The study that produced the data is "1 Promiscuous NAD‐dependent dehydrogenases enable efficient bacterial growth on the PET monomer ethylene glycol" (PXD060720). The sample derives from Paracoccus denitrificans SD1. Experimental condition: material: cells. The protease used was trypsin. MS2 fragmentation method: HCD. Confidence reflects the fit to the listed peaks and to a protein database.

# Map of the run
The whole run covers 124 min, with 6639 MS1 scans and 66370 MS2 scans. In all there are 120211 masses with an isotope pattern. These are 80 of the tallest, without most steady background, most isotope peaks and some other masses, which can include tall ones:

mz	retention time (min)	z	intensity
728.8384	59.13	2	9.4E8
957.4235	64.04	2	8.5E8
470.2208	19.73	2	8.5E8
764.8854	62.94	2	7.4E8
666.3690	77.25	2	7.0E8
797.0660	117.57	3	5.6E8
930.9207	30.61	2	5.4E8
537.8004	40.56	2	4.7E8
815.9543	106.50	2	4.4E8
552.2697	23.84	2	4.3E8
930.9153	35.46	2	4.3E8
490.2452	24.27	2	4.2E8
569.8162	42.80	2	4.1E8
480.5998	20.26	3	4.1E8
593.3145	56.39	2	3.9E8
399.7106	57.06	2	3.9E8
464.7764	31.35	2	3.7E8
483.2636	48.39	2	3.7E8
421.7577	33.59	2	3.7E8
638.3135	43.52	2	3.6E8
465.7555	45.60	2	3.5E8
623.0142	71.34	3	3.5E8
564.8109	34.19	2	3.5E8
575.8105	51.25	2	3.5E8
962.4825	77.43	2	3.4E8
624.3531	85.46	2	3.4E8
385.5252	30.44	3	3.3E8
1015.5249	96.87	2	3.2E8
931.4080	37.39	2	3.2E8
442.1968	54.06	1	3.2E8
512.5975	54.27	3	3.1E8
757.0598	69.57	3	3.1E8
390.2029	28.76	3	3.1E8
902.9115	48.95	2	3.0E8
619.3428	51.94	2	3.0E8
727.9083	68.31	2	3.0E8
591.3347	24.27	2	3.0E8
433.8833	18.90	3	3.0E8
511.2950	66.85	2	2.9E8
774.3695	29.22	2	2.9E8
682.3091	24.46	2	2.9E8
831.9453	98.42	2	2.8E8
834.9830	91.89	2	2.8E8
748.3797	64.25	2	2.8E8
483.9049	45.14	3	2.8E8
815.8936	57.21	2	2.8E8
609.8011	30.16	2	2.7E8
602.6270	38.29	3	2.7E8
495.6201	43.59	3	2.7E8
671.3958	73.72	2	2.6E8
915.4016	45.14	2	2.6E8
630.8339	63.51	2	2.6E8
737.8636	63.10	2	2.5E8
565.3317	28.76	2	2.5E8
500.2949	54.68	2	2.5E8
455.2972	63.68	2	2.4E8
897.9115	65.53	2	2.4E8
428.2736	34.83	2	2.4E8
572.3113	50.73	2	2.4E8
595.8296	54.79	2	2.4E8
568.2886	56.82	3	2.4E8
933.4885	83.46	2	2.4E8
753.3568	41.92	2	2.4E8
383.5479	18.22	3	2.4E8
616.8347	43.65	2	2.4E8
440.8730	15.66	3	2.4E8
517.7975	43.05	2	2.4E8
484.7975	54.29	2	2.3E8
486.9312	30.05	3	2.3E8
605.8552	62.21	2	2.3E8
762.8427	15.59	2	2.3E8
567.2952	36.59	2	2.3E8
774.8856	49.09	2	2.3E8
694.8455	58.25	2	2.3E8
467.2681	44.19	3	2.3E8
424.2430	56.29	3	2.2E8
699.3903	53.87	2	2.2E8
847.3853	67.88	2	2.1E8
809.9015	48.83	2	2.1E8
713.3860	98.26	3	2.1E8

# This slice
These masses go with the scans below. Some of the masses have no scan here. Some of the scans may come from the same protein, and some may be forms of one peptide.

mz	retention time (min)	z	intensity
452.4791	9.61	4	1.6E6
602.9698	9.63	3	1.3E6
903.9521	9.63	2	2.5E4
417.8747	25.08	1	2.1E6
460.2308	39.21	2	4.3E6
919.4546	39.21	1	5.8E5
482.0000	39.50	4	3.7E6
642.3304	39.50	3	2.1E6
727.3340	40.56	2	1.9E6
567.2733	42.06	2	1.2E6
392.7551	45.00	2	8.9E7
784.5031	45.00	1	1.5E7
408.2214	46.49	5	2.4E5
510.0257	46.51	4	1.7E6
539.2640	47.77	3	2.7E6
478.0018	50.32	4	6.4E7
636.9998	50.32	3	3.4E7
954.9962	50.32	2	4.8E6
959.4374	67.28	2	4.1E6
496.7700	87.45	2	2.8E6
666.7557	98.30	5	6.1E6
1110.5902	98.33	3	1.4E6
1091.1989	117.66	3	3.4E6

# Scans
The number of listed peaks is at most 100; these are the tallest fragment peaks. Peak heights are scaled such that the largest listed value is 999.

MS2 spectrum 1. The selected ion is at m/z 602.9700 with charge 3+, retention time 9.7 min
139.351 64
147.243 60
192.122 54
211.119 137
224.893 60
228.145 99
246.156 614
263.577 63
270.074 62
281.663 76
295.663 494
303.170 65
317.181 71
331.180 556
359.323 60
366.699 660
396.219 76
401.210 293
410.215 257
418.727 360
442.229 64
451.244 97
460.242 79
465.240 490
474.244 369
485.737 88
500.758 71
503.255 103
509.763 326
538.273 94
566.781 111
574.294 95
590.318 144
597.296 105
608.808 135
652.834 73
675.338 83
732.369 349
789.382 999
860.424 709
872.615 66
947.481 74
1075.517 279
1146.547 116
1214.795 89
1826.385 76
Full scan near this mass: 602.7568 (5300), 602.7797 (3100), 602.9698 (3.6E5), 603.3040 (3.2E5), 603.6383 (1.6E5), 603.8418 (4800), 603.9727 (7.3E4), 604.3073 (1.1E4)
Interpretation: ARPAGHAASQAGGTAAADAR
P(correct): 99%
Not ruled out: n/a
From: Uncharacterized 9.3 kDa protein in nqo2 3'region (P29907)
Fragment assignments: b2-NH3 = 211.119; b2 = 228.145; y2 = 246.156; b6 2+ = 295.663; b7 2+ = 331.180; b8 2+ = 366.699; b9-H2O 2+ = 401.210; b9 2+ = 410.215; b10-H2O 2+ = 465.240; b10 2+ = 474.244; y11-H2O 2+ = 485.737; b11-H2O 2+ = 500.758; y5 = 503.255; b11 2+ = 509.763; b12 2+ = 538.273; b13 2+ = 566.781; y6 = 574.294; b6 = 590.318; prec-NH3 3+ = 597.296; b15 2+ = 652.834; y7 = 675.338; y8 = 732.369; y9 = 789.382; y10 = 860.424; b10 = 947.481; y12 = 1075.517; y13 = 1146.547

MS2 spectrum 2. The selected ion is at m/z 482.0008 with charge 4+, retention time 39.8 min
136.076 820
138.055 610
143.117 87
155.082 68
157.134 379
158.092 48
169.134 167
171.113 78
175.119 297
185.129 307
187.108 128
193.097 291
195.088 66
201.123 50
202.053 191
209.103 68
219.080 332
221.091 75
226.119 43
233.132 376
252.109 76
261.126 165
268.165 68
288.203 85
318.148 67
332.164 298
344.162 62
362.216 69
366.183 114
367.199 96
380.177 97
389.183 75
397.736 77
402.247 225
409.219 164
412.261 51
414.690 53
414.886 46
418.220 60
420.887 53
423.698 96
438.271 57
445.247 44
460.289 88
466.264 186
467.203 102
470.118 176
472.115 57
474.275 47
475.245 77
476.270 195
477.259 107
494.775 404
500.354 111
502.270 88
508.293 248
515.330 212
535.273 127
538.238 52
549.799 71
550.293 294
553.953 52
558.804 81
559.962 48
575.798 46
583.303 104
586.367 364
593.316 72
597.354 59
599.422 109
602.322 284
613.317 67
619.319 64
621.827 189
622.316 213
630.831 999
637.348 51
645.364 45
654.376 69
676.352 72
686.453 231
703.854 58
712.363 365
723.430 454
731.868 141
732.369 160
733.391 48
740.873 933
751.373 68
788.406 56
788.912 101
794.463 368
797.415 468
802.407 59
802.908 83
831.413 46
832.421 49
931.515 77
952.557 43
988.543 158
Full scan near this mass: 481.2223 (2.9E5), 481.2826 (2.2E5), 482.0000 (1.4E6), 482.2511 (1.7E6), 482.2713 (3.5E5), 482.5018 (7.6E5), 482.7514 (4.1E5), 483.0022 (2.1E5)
Interpretation: IAM(ox)LGYGSQGHAHALNLR
P(correct): 99%
Not ruled out: n/a
From: Ketol-acid reductoisomerase (NADP(+)) (ilvC, A1B2W3)
Fragment assignments: imm(Y) = 136.076; int(LG-CO) = 143.117; a2 = 157.134; y1-NH3 = 158.092; int(LG) = 171.113; y1 = 175.119; b2 = 185.129; int(GY-CO) = 193.097; int(GH) = 195.088; int(HA) = 209.103; int(AM(ox)) = 219.080; int(GY) = 221.091; int(M(ox)L-CO) = 233.132; int(M(ox)L) = 261.126; b3-CH4SO = 268.165; y2 = 288.203; int(M(ox)LG) = 318.148; b3 = 332.164; y6 2+ = 362.216; int(AM(ox)LG) = 389.183; y7 2+ = 397.736; y3 = 402.247; y12 3+ = 420.887; b5-CH4SO = 438.271; b4 = 445.247; y8 2+ = 466.264; a5 = 474.275; y13 3+ = 475.245; y9 2+ = 494.775; b5 = 502.270; y4 = 515.330; y10-NH3 2+ = 550.293; y10 2+ = 558.804; y5 = 586.367; y11-H2O 2+ = 593.316; y11 2+ = 602.322; y12-H2O 2+ = 621.827; y12-NH3 2+ = 622.316; y12 2+ = 630.831; y13-NH3 2+ = 703.854; y13 2+ = 712.363; y6 = 723.430; y14-H2O 2+ = 731.868; y14-H2O 2+ isotope = 732.369; y14 2+ = 740.873; y15-H2O 2+ = 788.406; y15-H2O 2+ isotope = 788.912; y7 = 794.463; y15 2+ = 797.415; y8 = 931.515; y9 = 988.543

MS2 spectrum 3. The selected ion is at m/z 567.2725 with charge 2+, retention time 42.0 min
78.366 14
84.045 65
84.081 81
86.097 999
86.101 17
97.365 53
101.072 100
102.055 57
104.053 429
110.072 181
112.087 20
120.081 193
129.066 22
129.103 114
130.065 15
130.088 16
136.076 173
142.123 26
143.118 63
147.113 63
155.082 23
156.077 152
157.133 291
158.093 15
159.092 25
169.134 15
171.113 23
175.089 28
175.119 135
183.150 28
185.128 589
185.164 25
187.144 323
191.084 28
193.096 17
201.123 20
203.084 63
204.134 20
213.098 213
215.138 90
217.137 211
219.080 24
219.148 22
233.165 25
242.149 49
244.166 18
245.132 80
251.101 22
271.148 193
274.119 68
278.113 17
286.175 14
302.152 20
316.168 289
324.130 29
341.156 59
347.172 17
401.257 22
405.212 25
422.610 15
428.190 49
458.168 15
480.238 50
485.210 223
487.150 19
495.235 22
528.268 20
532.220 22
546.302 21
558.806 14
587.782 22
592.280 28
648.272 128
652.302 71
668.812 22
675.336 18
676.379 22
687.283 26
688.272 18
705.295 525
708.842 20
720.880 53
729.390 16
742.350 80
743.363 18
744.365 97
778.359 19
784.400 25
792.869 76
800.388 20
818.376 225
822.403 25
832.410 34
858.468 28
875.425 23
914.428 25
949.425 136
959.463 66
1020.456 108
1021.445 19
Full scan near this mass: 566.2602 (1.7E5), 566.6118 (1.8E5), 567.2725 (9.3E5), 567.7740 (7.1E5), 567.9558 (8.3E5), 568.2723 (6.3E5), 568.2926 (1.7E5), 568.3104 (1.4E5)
Interpretation: IAMLGYGSQGH
P(correct): 99%
Not ruled out: n/a
From: Ketol-acid reductoisomerase (NADP(+)) (ilvC, A1B2W3)
Fragment assignments: imm(Q-NH3) = 84.045; imm(L/I) = 86.097; imm(Q) = 101.072; imm(M) = 104.053; imm(H) = 110.072; imm(Y) = 136.076; int(LG-CO) = 143.118; y1 = 156.077; a2 = 157.133; int(LG) = 171.113; int(AM-CO) = 175.089; b2 = 185.128; int(AM) = 203.084; y2 = 213.098; int(ML-CO) = 217.137; int(ML) = 245.132; int(GYG) = 278.113; int(MLG) = 302.152; b3 = 316.168; y3-NH3 = 324.130; y3 = 341.156; y4 = 428.190; y5 = 485.210; y6 = 648.272; y7-H2O = 687.283; y7-NH3 = 688.272; y7 = 705.295; y8 = 818.376; y9 = 949.425; y10 = 1020.456

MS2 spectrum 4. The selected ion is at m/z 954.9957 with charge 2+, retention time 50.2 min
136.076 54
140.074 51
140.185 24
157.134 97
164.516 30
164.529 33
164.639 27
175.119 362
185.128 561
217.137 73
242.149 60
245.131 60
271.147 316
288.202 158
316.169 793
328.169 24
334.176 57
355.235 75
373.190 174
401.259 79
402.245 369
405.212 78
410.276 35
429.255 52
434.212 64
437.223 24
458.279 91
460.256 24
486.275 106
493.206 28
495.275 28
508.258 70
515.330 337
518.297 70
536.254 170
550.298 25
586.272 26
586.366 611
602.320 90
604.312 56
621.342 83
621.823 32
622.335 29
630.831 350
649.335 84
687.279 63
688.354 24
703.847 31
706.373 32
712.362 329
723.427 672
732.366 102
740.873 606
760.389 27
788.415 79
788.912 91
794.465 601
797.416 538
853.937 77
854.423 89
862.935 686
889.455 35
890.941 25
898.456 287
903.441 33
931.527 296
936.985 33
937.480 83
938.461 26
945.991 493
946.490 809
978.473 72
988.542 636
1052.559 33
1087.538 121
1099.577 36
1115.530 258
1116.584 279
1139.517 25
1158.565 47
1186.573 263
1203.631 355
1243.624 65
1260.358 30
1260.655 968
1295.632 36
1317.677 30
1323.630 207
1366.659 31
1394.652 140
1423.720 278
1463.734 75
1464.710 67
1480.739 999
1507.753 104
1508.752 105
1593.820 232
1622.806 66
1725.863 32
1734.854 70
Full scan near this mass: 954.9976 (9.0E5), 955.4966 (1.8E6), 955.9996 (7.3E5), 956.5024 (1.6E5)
Relative to scan 2, the neutral mass is about 16.00 Da lighter. The peaks in common include scan 2's y7, y8, y9, y11 2+, y12 2+, y13 2+, y14 2+ and y15 2+. Moved by the same mass: scan 2's b3 to 316.169, b4 to 429.255, b5 to 486.275.
Interpretation: IAMLGYGSQGHAHALNLR
P(correct): 99%
Not ruled out: n/a
From: Ketol-acid reductoisomerase (NADP(+)) (ilvC, A1B2W3)
Fragment assignments: imm(Y) = 136.076; a2 = 157.134; y1 = 175.119; b2 = 185.128; int(ML-CO) = 217.137; int(ML) = 245.131; y2 = 288.202; b3 = 316.169; int(LGY) = 334.176; int(AMLG) = 373.190; a4 = 401.259; y3 = 402.245; b4 = 429.255; a5 = 458.279; b5 = 486.275; y4 = 515.330; y10-NH3 2+ = 550.298; y5 = 586.366; y11 2+ = 602.320; a6 = 621.342; y12-H2O 2+ = 621.823; y12 2+ = 630.831; b6 = 649.335; b7-H2O = 688.354; y13-NH3 2+ = 703.847; y13 2+ = 712.362; y6 = 723.427; y14-NH3 2+ = 732.366; y14 2+ = 740.873; y15-H2O 2+ = 788.415; y15-NH3 2+ = 788.912; y7 = 794.465; y15 2+ = 797.416; y16-H2O 2+ = 853.937; y16-NH3 2+ = 854.423; y16 2+ = 862.935; y17-H2O 2+ = 889.455; y17 2+ = 898.456; b9-H2O = 903.441; y8 = 931.527; prec-H2O 2+ = 945.991; prec-NH3 2+ = 946.490; b10 = 978.473; y9 = 988.542; a11 = 1087.538; y10-NH3 = 1099.577; b11 = 1115.530; a12 = 1158.565; b12 = 1186.573; y11 = 1203.631; y12-NH3 = 1243.624; y12 = 1260.655; a13 = 1295.632; b13 = 1323.630; a14 = 1366.659; b14 = 1394.652; y13 = 1423.720; y14 = 1480.739; b15 = 1507.753; b15 isotope = 1508.752; y15 = 1593.820

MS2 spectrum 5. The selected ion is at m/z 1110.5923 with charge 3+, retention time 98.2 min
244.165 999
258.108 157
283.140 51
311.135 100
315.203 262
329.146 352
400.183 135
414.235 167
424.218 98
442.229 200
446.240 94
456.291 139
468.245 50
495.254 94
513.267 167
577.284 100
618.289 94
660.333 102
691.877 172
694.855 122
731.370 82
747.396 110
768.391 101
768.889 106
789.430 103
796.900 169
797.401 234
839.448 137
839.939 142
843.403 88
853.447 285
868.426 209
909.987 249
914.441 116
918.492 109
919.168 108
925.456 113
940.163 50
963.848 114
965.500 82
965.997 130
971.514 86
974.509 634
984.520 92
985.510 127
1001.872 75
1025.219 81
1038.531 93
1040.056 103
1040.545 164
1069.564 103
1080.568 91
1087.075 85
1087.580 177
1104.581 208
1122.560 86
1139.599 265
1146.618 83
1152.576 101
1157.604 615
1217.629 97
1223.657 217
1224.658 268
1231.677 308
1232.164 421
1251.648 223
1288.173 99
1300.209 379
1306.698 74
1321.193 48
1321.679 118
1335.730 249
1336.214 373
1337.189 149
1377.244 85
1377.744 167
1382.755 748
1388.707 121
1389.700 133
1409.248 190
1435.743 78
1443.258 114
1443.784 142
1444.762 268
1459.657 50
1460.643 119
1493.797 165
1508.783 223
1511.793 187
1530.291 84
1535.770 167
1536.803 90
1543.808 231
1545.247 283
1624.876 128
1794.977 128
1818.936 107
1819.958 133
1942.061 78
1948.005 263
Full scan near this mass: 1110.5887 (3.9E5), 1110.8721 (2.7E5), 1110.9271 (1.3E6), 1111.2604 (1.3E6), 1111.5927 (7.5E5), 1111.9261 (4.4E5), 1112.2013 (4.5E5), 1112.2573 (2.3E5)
Interpretation: EGAAIAFAHGLNVHFGLIEPKPGVDVIMMAPK
P(correct): 95%
Not ruled out: n/a
From: Ketol-acid reductoisomerase (NADP(+)) (ilvC, A1B2W3)
Fragment assignments: y2 = 244.165; b3 = 258.108; b4-H2O = 311.135; y3 = 315.203; b4 = 329.146; a5 = 414.235; b5-H2O = 424.218; b5 = 442.229; y4 = 446.240; int(PGVDV) = 468.245; b6-H2O = 495.254; b6 = 513.267; y5 = 577.284; b7 = 660.333; y13 2+ = 691.877; b14 2+ = 694.855; b8 = 731.370; y14-H2O 2+ = 747.396; b15 2+ = 768.391; b15 2+ isotope = 768.889; y7 = 789.430; b16 2+ = 796.900; b16 2+ isotope = 797.401; b17 2+ = 853.447; b9 = 868.426; b18 2+ = 909.987; b10 = 925.456; b19-H2O 2+ = 965.500; b19-NH3 2+ = 965.997; y18 2+ = 971.514; b19 2+ = 974.509; y9-H2O = 985.510; b11 = 1038.531; y19 2+ = 1040.056; b21 2+ = 1087.075; b21 2+ isotope = 1087.580; prec-H2O 3+ = 1104.581; y11-H2O = 1139.599; y21 2+ = 1146.618; b12 = 1152.576; y11 = 1157.604; a13 = 1223.657; a13 isotope = 1224.658; y23 2+ = 1231.677; b13 = 1251.648; y24 2+ = 1300.209; y25 2+ = 1335.730; b27 2+ = 1377.244; b27 2+ isotope = 1377.744; y13 = 1382.755; b14 = 1388.707; b14 isotope = 1389.700; y26 2+ = 1409.248; y27-H2O 2+ = 1435.743; y27 2+ = 1444.762; y14-H2O = 1493.797; y14 = 1511.793; b15 = 1535.770; y29 2+ = 1536.803; b30 2+ = 1543.808; y15 = 1624.876; y17 = 1794.977; b18 = 1818.936; y18 = 1942.061; b19 = 1948.005

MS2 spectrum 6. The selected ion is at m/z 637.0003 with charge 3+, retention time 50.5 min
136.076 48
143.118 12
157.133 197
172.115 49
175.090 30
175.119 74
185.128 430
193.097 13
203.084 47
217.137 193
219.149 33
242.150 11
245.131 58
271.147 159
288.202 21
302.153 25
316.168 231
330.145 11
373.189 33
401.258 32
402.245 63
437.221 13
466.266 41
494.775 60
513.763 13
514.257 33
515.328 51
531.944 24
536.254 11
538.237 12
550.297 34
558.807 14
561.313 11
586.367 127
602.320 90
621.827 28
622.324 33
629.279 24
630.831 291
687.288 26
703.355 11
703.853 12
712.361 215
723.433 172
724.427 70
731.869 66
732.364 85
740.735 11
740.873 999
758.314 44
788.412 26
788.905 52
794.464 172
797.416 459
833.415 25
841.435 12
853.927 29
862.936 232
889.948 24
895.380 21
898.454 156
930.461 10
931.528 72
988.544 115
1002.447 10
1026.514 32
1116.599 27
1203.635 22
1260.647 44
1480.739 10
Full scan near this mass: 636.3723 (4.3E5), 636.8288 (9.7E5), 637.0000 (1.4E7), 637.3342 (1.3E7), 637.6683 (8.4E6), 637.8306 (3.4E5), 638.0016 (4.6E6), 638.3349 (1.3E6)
The same neutral mass as scan 4, at another charge and at about the same time. Shared peaks include scan 4's y12, y12 2+, y13 2+, y14, y14 2+, y15 2+, y16 2+ and y17 2+.
Interpretation: IAMLGYGSQGHAHALNLR
P(correct): 99%
Not ruled out: n/a
From: Ketol-acid reductoisomerase (NADP(+)) (ilvC, A1B2W3)
Fragment assignments: imm(Y) = 136.076; a2 = 157.133; int(AM-CO) = 175.090; y1 = 175.119; b2 = 185.128; int(AM) = 203.084; int(ML-CO) = 217.137; int(ML) = 245.131; y2 = 288.202; int(MLG) = 302.153; b3 = 316.168; int(AMLG) = 373.189; y3 = 402.245; y8 2+ = 466.266; y9 2+ = 494.775; y4 = 515.328; y15 3+ = 531.944; y10 2+ = 558.807; y5 = 586.367; y11 2+ = 602.320; y12-H2O 2+ = 621.827; y12-NH3 2+ = 622.324; y12 2+ = 630.831; y13-H2O 2+ = 703.355; y13-NH3 2+ = 703.853; y13 2+ = 712.361; y14-H2O 2+ = 731.869; y14-NH3 2+ = 732.364; y14 2+ = 740.873; y15-H2O 2+ = 788.412; y15-NH3 2+ = 788.905; y7 = 794.464; y15 2+ = 797.416; y16-H2O 2+ = 853.927; y16 2+ = 862.936; y17-NH3 2+ = 889.948; y17 2+ = 898.454; y8 = 931.528; y9 = 988.544; y10 = 1116.599; y11 = 1203.635; y12 = 1260.647; y14 = 1480.739

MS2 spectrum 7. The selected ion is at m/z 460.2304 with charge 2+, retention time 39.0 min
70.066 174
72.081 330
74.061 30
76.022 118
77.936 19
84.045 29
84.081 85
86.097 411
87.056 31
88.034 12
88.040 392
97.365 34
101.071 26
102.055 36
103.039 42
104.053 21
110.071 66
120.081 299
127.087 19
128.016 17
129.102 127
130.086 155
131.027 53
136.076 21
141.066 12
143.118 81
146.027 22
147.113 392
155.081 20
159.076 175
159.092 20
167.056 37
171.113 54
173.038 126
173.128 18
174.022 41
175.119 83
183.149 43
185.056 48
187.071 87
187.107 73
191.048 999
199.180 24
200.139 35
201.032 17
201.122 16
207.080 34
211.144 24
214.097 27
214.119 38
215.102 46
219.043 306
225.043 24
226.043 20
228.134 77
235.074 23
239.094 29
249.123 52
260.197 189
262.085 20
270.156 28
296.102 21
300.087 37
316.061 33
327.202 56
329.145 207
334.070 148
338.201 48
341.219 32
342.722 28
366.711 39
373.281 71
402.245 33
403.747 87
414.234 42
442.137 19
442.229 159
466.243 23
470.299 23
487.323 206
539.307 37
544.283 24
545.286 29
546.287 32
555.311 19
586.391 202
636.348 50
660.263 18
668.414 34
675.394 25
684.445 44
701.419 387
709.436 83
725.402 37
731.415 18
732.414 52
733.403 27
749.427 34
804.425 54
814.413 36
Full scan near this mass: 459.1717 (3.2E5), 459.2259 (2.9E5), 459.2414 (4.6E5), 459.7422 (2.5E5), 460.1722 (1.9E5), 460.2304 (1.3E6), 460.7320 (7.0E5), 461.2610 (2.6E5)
Interpretation: DCDVNLIK
P(correct): 90%
Not ruled out: n/a
From: Ketol-acid reductoisomerase (NADP(+)) (ilvC, A1B2W3)
Fragment assignments: imm(V) = 72.081; imm(K-NH3) = 84.081; imm(L/I) = 86.097; imm(N) = 87.056; a1 = 88.040; y1-H2O = 129.102; y1-NH3 = 130.086; y1 = 147.113; int(DV-CO) = 187.107; a2 = 191.048; int(NL-CO) = 200.139; b2-H2O = 201.032; int(VN) = 214.119; int(DV) = 215.102; b2 = 219.043; int(NL) = 228.134; y2 = 260.197; b3-H2O = 316.061; int(VNL) = 327.202; int(DVN) = 329.145; b3 = 334.070; int(NLI) = 341.219; y3 = 373.281; int(DVNL) = 442.229; y4-NH3 = 470.299; y4 = 487.323; y5 = 586.391; b6 = 660.263; y6 = 701.419; y7 = 804.425

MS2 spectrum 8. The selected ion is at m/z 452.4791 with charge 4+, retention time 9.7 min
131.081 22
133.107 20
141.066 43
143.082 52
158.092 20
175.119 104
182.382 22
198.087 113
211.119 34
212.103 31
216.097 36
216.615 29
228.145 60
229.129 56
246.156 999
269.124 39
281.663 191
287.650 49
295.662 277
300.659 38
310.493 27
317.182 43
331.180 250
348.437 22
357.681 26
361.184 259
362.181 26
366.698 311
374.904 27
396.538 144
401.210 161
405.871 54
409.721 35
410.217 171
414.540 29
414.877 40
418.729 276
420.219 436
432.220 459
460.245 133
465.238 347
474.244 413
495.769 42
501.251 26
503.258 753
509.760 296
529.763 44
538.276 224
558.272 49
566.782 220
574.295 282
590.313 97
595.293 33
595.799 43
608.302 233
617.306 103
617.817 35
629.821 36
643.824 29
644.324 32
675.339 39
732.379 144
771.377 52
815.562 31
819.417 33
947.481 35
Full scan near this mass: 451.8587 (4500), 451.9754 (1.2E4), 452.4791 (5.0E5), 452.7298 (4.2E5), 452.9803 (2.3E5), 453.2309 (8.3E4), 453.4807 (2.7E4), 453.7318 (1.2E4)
Same neutral mass as scan 1, in a different charge state and at about the same time. The peaks in common include scan 1's b10 2+, b11 2+, b12 2+, b13 2+, y2, y5, y6 and y7.
Interpretation: ARPAGHAASQAGGTAAADAR
P(correct): 99%
Not ruled out: n/a
From: Uncharacterized 9.3 kDa protein in nqo2 3'region (P29907)
Fragment assignments: int(AA) = 143.082; y1-NH3 = 158.092; y1 = 175.119; int(SQ-H2O) = 198.087; b2-NH3 = 211.119; int(SQ) = 216.097; y4 2+ = 216.615; b2 = 228.145; y2-NH3 = 229.129; y2 = 246.156; y6 2+ = 287.650; b6 2+ = 295.662; b7 2+ = 331.180; y8-H2O 2+ = 357.681; y3 = 361.184; b8 2+ = 366.698; b9-H2O 2+ = 401.210; b9 2+ = 410.217; y4 = 432.220; b10-H2O 2+ = 465.238; b10 2+ = 474.244; b11-NH3 2+ = 501.251; y5 = 503.258; b11 2+ = 509.760; b12-NH3 2+ = 529.763; b12 2+ = 538.276; b13-NH3 2+ = 558.272; b13 2+ = 566.782; y6 = 574.295; b6 = 590.313; b14-H2O 2+ = 608.302; b14 2+ = 617.306; b15-H2O 2+ = 643.824; b7-NH3 = 644.324; y7 = 675.339; b8 = 732.379; y9-H2O = 771.377; b9 = 819.417; b10 = 947.481

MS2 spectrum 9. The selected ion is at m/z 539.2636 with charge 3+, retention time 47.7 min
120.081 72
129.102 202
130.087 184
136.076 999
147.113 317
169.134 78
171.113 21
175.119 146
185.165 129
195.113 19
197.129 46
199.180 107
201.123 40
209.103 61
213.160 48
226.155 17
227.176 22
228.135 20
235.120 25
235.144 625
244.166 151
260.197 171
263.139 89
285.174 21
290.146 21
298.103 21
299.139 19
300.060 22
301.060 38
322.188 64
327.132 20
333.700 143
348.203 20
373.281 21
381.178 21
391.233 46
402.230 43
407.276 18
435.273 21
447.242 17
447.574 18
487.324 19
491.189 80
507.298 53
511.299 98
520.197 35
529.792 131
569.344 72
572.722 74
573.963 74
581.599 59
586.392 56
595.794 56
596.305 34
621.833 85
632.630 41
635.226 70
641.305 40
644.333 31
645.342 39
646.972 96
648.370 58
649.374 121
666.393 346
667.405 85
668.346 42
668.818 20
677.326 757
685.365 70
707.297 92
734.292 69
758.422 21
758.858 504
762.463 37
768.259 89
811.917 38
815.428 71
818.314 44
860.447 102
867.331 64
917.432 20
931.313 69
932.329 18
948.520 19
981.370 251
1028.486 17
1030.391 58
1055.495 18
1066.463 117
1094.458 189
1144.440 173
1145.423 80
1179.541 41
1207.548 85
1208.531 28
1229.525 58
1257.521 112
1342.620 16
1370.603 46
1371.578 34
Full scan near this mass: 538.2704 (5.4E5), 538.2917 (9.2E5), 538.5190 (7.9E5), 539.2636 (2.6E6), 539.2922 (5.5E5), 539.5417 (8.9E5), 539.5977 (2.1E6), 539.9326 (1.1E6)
Against scan 7, this peptide measures about 696.32 Da heavier. Shared peaks include that scan's y1, y2, y3, y4 and y5. Moved by the same mass: that scan's b3 to 1030.391 (b8 here).
Interpretation: VYYDRDCDVNLIK
P(correct): 90%
Not ruled out: n/a
From: Ketol-acid reductoisomerase (NADP(+)) (ilvC, A1B2W3)
Fragment assignments: y1-H2O = 129.102; y1-NH3 = 130.087; imm(Y) = 136.076; y1 = 147.113; int(LI-CO) = 199.180; int(LI) = 227.176; int(NL) = 228.135; a2 = 235.144; y4 2+ = 244.166; y2 = 260.197; b2 = 263.139; int(YY-CO) = 299.139; int(YY) = 327.132; y3 = 373.281; y4 = 487.324; y5 = 586.392; y10 2+ = 595.794; y11-NH3 2+ = 668.818; y11 2+ = 677.326; y12 2+ = 758.858; b8 = 1030.391

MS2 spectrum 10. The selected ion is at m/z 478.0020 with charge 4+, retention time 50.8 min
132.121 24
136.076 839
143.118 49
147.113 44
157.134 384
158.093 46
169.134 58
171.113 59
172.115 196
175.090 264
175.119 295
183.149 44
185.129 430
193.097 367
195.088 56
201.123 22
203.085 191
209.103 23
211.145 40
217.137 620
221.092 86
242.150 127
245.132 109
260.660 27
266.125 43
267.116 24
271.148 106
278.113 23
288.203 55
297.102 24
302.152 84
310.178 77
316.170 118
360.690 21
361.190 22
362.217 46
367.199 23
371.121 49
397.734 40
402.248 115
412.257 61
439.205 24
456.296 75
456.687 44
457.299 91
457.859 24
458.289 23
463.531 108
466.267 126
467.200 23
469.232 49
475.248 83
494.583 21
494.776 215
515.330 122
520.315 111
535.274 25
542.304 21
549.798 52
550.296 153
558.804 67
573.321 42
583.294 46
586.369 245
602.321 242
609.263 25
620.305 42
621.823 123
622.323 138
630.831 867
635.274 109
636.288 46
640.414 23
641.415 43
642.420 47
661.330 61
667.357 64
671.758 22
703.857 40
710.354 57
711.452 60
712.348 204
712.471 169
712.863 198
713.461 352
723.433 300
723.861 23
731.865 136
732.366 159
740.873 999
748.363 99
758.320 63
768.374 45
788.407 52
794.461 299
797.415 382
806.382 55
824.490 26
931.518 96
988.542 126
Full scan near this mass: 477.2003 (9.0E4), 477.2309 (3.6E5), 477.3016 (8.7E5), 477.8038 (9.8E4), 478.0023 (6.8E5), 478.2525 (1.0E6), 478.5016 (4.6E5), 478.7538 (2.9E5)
Same neutral mass as scan 6, at another charge and at about the same time. The peaks in common include scan 6's y8 2+, y9, y9 2+, y10 2+, y11 2+, y12 2+, y14 2+ and y15 2+.
Interpretation: IAMLGYGSQGHAHALNLR
P(correct): 99%
Not ruled out: n/a
From: Ketol-acid reductoisomerase (NADP(+)) (ilvC, A1B2W3)
Fragment assignments: imm(Y) = 136.076; int(LG-CO) = 143.118; a2 = 157.134; y1-NH3 = 158.093; int(LG) = 171.113; int(AM-CO) = 175.090; y1 = 175.119; b2 = 185.129; int(GY-CO) = 193.097; int(GH) = 195.088; int(AM) = 203.085; int(HA) = 209.103; int(ML-CO) = 217.137; int(GY) = 221.092; int(ML) = 245.132; int(GHA) = 266.125; int(GYG) = 278.113; y2 = 288.203; int(MLG) = 302.152; b3 = 316.170; y6 2+ = 362.217; y7 2+ = 397.734; y3 = 402.248; int(ALNL) = 412.257; y8 2+ = 466.267; y13 3+ = 475.248; y9 2+ = 494.776; y4 = 515.330; y10-NH3 2+ = 550.296; y10 2+ = 558.804; y5 = 586.369; y11 2+ = 602.321; y12-H2O 2+ = 621.823; y12-NH3 2+ = 622.323; y12 2+ = 630.831; y13-NH3 2+ = 703.857; y6 = 723.433; y14-H2O 2+ = 731.865; y14-NH3 2+ = 732.366; y14 2+ = 740.873; y15-H2O 2+ = 788.407; y7 = 794.461; y15 2+ = 797.415; y8 = 931.518; y9 = 988.542

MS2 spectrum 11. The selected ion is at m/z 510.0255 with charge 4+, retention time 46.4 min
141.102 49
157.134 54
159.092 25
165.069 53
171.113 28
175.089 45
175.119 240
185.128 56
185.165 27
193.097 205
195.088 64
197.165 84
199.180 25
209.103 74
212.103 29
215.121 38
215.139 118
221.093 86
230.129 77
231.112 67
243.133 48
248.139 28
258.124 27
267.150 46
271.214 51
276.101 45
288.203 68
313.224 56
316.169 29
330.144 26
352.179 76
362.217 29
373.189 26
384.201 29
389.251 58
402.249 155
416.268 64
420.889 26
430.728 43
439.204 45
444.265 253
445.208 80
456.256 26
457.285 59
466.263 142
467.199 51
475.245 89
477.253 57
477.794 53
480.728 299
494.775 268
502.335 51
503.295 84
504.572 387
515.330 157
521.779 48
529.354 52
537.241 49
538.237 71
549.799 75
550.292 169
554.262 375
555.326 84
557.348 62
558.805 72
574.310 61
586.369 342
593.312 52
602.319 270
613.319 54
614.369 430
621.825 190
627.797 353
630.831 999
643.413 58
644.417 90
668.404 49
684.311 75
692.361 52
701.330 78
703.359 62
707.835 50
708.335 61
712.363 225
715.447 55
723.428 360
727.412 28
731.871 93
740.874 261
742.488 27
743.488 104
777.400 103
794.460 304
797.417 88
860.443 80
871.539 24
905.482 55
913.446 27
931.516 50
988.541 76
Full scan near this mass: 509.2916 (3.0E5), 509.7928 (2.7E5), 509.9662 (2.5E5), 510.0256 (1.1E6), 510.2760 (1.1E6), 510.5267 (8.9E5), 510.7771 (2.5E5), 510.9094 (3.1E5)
Relative to scan 6, the neutral mass is about 128.09 Da heavier. Shared peaks include that scan's y9, y9 2+, y10 2+, y11 2+, y12 2+, y13 2+, y14 2+ and y15 2+. Moved by the same mass: that scan's b2 to 313.224 (b3 here), b3 to 444.265 (b4 here).
Interpretation: KIAMLGYGSQGHAHALNLR
P(correct): 99%
Not ruled out: n/a
From: Ketol-acid reductoisomerase (NADP(+)) (ilvC, A1B2W3)
Fragment assignments: int(IA-CO) = 157.134; int(LG) = 171.113; y1 = 175.119; int(IA) = 185.128; int(GY-CO) = 193.097; int(GH) = 195.088; int(HA) = 209.103; int(GY) = 221.093; y2 = 288.203; b3 = 313.224; int(IAM) = 316.169; y6 2+ = 362.217; int(AMLG) = 373.189; y3 = 402.249; a4 = 416.268; y12 3+ = 420.889; b4 = 444.265; y8 2+ = 466.263; y13 3+ = 475.245; y9 2+ = 494.775; y4 = 515.330; a5 = 529.354; y10-NH3 2+ = 550.292; b5 = 557.348; y10 2+ = 558.805; y5 = 586.369; y11-H2O 2+ = 593.312; y11 2+ = 602.319; b6 = 614.369; y12-H2O 2+ = 621.825; y12 2+ = 630.831; y13-H2O 2+ = 703.359; y13 2+ = 712.363; y6 = 723.428; y14-H2O 2+ = 731.871; y14 2+ = 740.874; y7 = 794.460; y15 2+ = 797.417; y8 = 931.516; y9 = 988.541

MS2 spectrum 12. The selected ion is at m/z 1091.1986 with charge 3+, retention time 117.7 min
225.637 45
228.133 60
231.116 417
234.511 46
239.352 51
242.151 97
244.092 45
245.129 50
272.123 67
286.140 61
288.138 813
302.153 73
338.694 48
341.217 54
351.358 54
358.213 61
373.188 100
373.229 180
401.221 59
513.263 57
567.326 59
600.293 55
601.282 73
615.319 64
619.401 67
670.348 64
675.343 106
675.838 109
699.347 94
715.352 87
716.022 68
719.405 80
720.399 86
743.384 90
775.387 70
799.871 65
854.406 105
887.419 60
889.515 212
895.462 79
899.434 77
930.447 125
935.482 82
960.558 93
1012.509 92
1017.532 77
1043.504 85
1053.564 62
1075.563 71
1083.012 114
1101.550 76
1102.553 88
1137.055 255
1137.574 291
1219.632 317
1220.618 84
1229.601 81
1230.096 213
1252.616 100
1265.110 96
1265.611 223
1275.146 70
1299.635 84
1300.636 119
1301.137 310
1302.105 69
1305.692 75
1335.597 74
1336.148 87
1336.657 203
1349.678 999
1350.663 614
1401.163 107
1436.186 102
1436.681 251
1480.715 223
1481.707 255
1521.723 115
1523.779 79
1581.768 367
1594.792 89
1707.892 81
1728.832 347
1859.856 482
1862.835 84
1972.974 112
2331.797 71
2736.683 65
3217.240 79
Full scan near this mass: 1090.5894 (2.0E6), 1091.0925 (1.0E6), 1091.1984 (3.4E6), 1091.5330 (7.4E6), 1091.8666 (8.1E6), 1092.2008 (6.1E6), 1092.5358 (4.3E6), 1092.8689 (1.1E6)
Interpretation: VMGIAEAAAWADLIMFTMPDELQAETYRK
P(correct): 99%
Not ruled out: n/a
From: Ketol-acid reductoisomerase (NADP(+)) (ilvC, A1B2W3)
Fragment assignments: b2 = 231.116; int(LQ) = 242.151; int(AEA) = 272.123; b3 = 288.138; int(MGI) = 302.153; int(LIM) = 358.213; int(MGIA) = 373.188; a4 = 373.229; b4 = 401.221; y4 = 567.326; y11 2+ = 675.343; b8 = 743.384; y7 = 895.462; y15 2+ = 930.447; y17 2+ = 1043.504; y9 = 1137.574; y20 2+ = 1229.601; y20 2+ isotope = 1230.096; y10 = 1252.616; y21 2+ = 1265.110; y21 2+ isotope = 1265.611; b13 = 1299.635; y22 2+ = 1300.636; y22 2+ isotope = 1301.137; y23 2+ = 1336.148; y23 2+ isotope = 1336.657; y11 = 1349.678; y25 2+ = 1436.186; y25 2+ isotope = 1436.681; y12 = 1480.715; y12 isotope = 1481.707; y13 = 1581.768; y14 = 1728.832; y15 = 1859.856; y16 = 1972.974

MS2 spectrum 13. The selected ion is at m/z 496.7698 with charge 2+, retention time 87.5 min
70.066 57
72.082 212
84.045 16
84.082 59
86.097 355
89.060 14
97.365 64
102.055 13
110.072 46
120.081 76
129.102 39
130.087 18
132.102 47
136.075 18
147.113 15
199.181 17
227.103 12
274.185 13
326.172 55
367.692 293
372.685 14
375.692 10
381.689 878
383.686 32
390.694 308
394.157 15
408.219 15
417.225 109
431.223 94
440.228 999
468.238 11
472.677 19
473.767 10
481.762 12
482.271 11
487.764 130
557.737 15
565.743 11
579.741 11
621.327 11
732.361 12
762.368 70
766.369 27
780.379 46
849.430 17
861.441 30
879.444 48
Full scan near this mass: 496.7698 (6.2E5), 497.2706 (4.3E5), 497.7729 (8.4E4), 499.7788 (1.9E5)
Interpretation: no peptide assigned

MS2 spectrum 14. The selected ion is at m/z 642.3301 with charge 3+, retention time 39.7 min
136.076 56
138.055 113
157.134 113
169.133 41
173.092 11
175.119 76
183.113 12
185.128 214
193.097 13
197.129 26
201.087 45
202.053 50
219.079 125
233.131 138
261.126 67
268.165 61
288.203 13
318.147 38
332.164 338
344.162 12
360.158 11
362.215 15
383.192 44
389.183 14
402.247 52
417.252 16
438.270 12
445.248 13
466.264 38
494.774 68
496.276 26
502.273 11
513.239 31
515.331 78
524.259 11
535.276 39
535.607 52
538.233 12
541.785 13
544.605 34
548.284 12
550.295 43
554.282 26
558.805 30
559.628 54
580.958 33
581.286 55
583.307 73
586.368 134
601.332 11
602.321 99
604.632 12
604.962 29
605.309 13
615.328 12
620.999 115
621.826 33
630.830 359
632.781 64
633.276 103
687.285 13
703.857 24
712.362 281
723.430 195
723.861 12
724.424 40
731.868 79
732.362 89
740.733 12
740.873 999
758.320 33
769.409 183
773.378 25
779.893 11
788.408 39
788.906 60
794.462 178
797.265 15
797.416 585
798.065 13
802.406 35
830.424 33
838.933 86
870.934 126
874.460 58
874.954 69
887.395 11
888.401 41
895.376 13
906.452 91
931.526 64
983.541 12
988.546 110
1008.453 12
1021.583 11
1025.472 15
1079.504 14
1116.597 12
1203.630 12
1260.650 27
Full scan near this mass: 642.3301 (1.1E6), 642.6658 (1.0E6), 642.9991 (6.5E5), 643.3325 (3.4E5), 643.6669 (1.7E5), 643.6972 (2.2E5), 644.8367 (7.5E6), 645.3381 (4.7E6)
Same neutral mass as scan 2, at another charge and at about the same time. Shared peaks include that scan's y9, y9 2+, y10 2+, y11 2+, y12 2+, y13 2+, y14 2+ and y15 2+.
Interpretation: IAM(ox)LGYGSQGHAHALNLR
P(correct): 99%
Not ruled out: n/a
From: Ketol-acid reductoisomerase (NADP(+)) (ilvC, A1B2W3)
Fragment assignments: imm(Y) = 136.076; a2 = 157.134; y1 = 175.119; b2 = 185.128; int(AM(ox)) = 219.079; int(M(ox)L-CO) = 233.131; int(M(ox)L) = 261.126; b3-CH4SO = 268.165; y2 = 288.203; int(M(ox)LG) = 318.147; b3 = 332.164; y6 2+ = 362.215; int(AM(ox)LG) = 389.183; y3 = 402.247; a4 = 417.252; b5-CH4SO = 438.270; b4 = 445.248; y8 2+ = 466.264; y9 2+ = 494.774; b5 = 502.273; y4 = 515.331; y10-NH3 2+ = 550.295; y10 2+ = 558.805; y16 3+ = 580.958; y5 = 586.368; b6-CH4SO = 601.332; y11 2+ = 602.321; prec-CH4SO 3+ = 620.999; y12-H2O 2+ = 621.826; y12 2+ = 630.830; y13-NH3 2+ = 703.857; y13 2+ = 712.362; y6 = 723.430; y14-H2O 2+ = 731.868; y14-NH3 2+ = 732.362; y14 2+ = 740.873; y15-H2O 2+ = 788.408; y15-NH3 2+ = 788.906; y7 = 794.462; y15 2+ = 797.416; y16-CH4SO 2+ = 838.933; y16 2+ = 870.934; y17 2+ = 906.452; y8 = 931.526; y9 = 988.546; y10 = 1116.597; y11 = 1203.630; y12 = 1260.650

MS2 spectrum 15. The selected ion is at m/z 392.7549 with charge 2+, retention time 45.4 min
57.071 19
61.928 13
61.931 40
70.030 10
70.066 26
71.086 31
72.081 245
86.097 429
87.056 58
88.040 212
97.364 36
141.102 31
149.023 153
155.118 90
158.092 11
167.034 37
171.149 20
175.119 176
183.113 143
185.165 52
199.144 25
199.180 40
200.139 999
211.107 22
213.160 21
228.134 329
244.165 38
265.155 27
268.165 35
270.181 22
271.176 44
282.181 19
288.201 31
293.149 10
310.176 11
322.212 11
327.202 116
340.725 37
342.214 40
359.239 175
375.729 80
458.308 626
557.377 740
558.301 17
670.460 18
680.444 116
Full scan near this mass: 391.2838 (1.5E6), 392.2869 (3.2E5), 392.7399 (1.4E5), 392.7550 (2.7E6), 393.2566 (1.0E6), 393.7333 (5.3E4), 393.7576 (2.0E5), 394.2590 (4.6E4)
Interpretation: NLVVALR
P(correct): 99%
Not ruled out: n/a
From: Ketol-acid reductoisomerase (NADP(+)) (ilvC, A1B2W3)
Fragment assignments: imm(V) = 72.081; imm(L/I) = 86.097; a1 = 87.056; y1-NH3 = 158.092; int(VV-CO) = 171.149; y1 = 175.119; int(LV-CO) = 185.165; int(VV) = 199.144; a2 = 200.139; b2-NH3 = 211.107; int(LV) = 213.160; b2 = 228.134; int(VVA) = 270.181; y2-NH3 = 271.176; y2 = 288.201; b3-NH3 = 310.176; b3 = 327.202; y3-NH3 = 342.214; y3 = 359.239; y4 = 458.308; y5 = 557.377; y6 = 670.460

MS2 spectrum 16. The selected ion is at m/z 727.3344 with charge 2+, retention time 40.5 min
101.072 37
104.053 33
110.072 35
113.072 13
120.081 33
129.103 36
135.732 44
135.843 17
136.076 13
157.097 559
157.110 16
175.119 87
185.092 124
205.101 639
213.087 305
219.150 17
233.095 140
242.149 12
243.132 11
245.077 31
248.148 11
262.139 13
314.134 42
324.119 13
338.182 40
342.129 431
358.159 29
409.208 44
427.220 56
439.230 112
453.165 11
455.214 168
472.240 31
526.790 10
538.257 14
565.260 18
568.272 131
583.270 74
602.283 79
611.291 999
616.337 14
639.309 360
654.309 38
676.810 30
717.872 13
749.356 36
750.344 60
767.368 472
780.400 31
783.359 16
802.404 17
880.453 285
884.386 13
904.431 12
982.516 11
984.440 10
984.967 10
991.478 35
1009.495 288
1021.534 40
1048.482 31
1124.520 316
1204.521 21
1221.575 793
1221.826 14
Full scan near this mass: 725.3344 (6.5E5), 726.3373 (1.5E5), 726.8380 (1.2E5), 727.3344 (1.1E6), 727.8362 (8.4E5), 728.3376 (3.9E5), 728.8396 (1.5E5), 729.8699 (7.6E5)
Interpretation: TMPDELQAETYR
P(correct): 99%
Not ruled out: n/a
From: Ketol-acid reductoisomerase (NADP(+)) (ilvC, A1B2W3)
Fragment assignments: imm(Q) = 101.072; imm(M) = 104.053; imm(Y) = 136.076; y1-H2O = 157.110; y1 = 175.119; int(PD-CO) = 185.092; a2 = 205.101; int(PD) = 213.087; b2 = 233.095; int(LQ) = 242.149; int(EL) = 243.132; int(DE) = 245.077; int(PDE-H2O) = 324.119; y2 = 338.182; int(PDE) = 342.129; int(DEL) = 358.159; y3 = 439.230; int(PDEL) = 455.214; y4 = 568.272; int(PDELQ) = 583.270; y10-H2O 2+ = 602.283; y10 2+ = 611.291; y5 = 639.309; int(PDELQA) = 654.309; y11 2+ = 676.810; y6-H2O = 749.356; y6-NH3 = 750.344; y6 = 767.368; y7 = 880.453; y8-H2O = 991.478; y8 = 1009.495; y9 = 1124.520; y10 = 1221.575

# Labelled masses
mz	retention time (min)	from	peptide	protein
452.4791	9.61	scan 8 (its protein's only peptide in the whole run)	ARPAGHAASQAGGTAAADAR	Uncharacterized 9.3 kDa protein in nqo2 3'region (P29907) (rests on one peptide)
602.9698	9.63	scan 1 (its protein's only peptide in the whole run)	ARPAGHAASQAGGTAAADAR	Uncharacterized 9.3 kDa protein in nqo2 3'region (P29907) (rests on one peptide)
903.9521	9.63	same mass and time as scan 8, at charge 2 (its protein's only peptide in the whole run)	ARPAGHAASQAGGTAAADAR	Uncharacterized 9.3 kDa protein in nqo2 3'region (P29907) (rests on one peptide)
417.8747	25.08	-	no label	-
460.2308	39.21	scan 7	DCDVNLIK	ilvC
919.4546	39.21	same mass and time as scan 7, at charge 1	DCDVNLIK	ilvC
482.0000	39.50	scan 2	IAM(ox)LGYGSQGHAHALNLR	ilvC
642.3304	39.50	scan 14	IAM(ox)LGYGSQGHAHALNLR	ilvC
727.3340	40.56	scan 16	TMPDELQAETYR	ilvC
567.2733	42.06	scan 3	IAMLGYGSQGH	ilvC
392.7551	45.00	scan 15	NLVVALR	ilvC
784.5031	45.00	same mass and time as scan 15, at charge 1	NLVVALR	ilvC
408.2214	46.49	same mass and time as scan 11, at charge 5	KIAMLGYGSQGHAHALNLR	ilvC
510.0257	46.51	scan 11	KIAMLGYGSQGHAHALNLR	ilvC
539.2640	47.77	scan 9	VYYDRDCDVNLIK	ilvC
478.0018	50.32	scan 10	IAMLGYGSQGHAHALNLR	ilvC
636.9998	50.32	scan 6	IAMLGYGSQGHAHALNLR	ilvC
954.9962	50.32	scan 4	IAMLGYGSQGHAHALNLR	ilvC
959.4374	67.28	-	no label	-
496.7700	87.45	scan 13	no label	-
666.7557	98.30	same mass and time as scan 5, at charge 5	EGAAIAFAHGLNVHFGLIEPKPGVDVIMMAPK	ilvC
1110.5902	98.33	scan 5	EGAAIAFAHGLNVHFGLIEPKPGVDVIMMAPK	ilvC
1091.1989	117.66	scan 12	VMGIAEAAAWADLIMFTMPDELQAETYRK	ilvC

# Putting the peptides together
- Scans 2, 3, 4, 5, 6, 7, 9, 10, 11, 12, 14, 15 and 16: 9 peptides of Ketol-acid reductoisomerase (NADP(+)) (ilvC, A1B2W3). These scans cover residues 3-15, 18-36, 42-48, 64-92 and 100-131 of its 340 residues.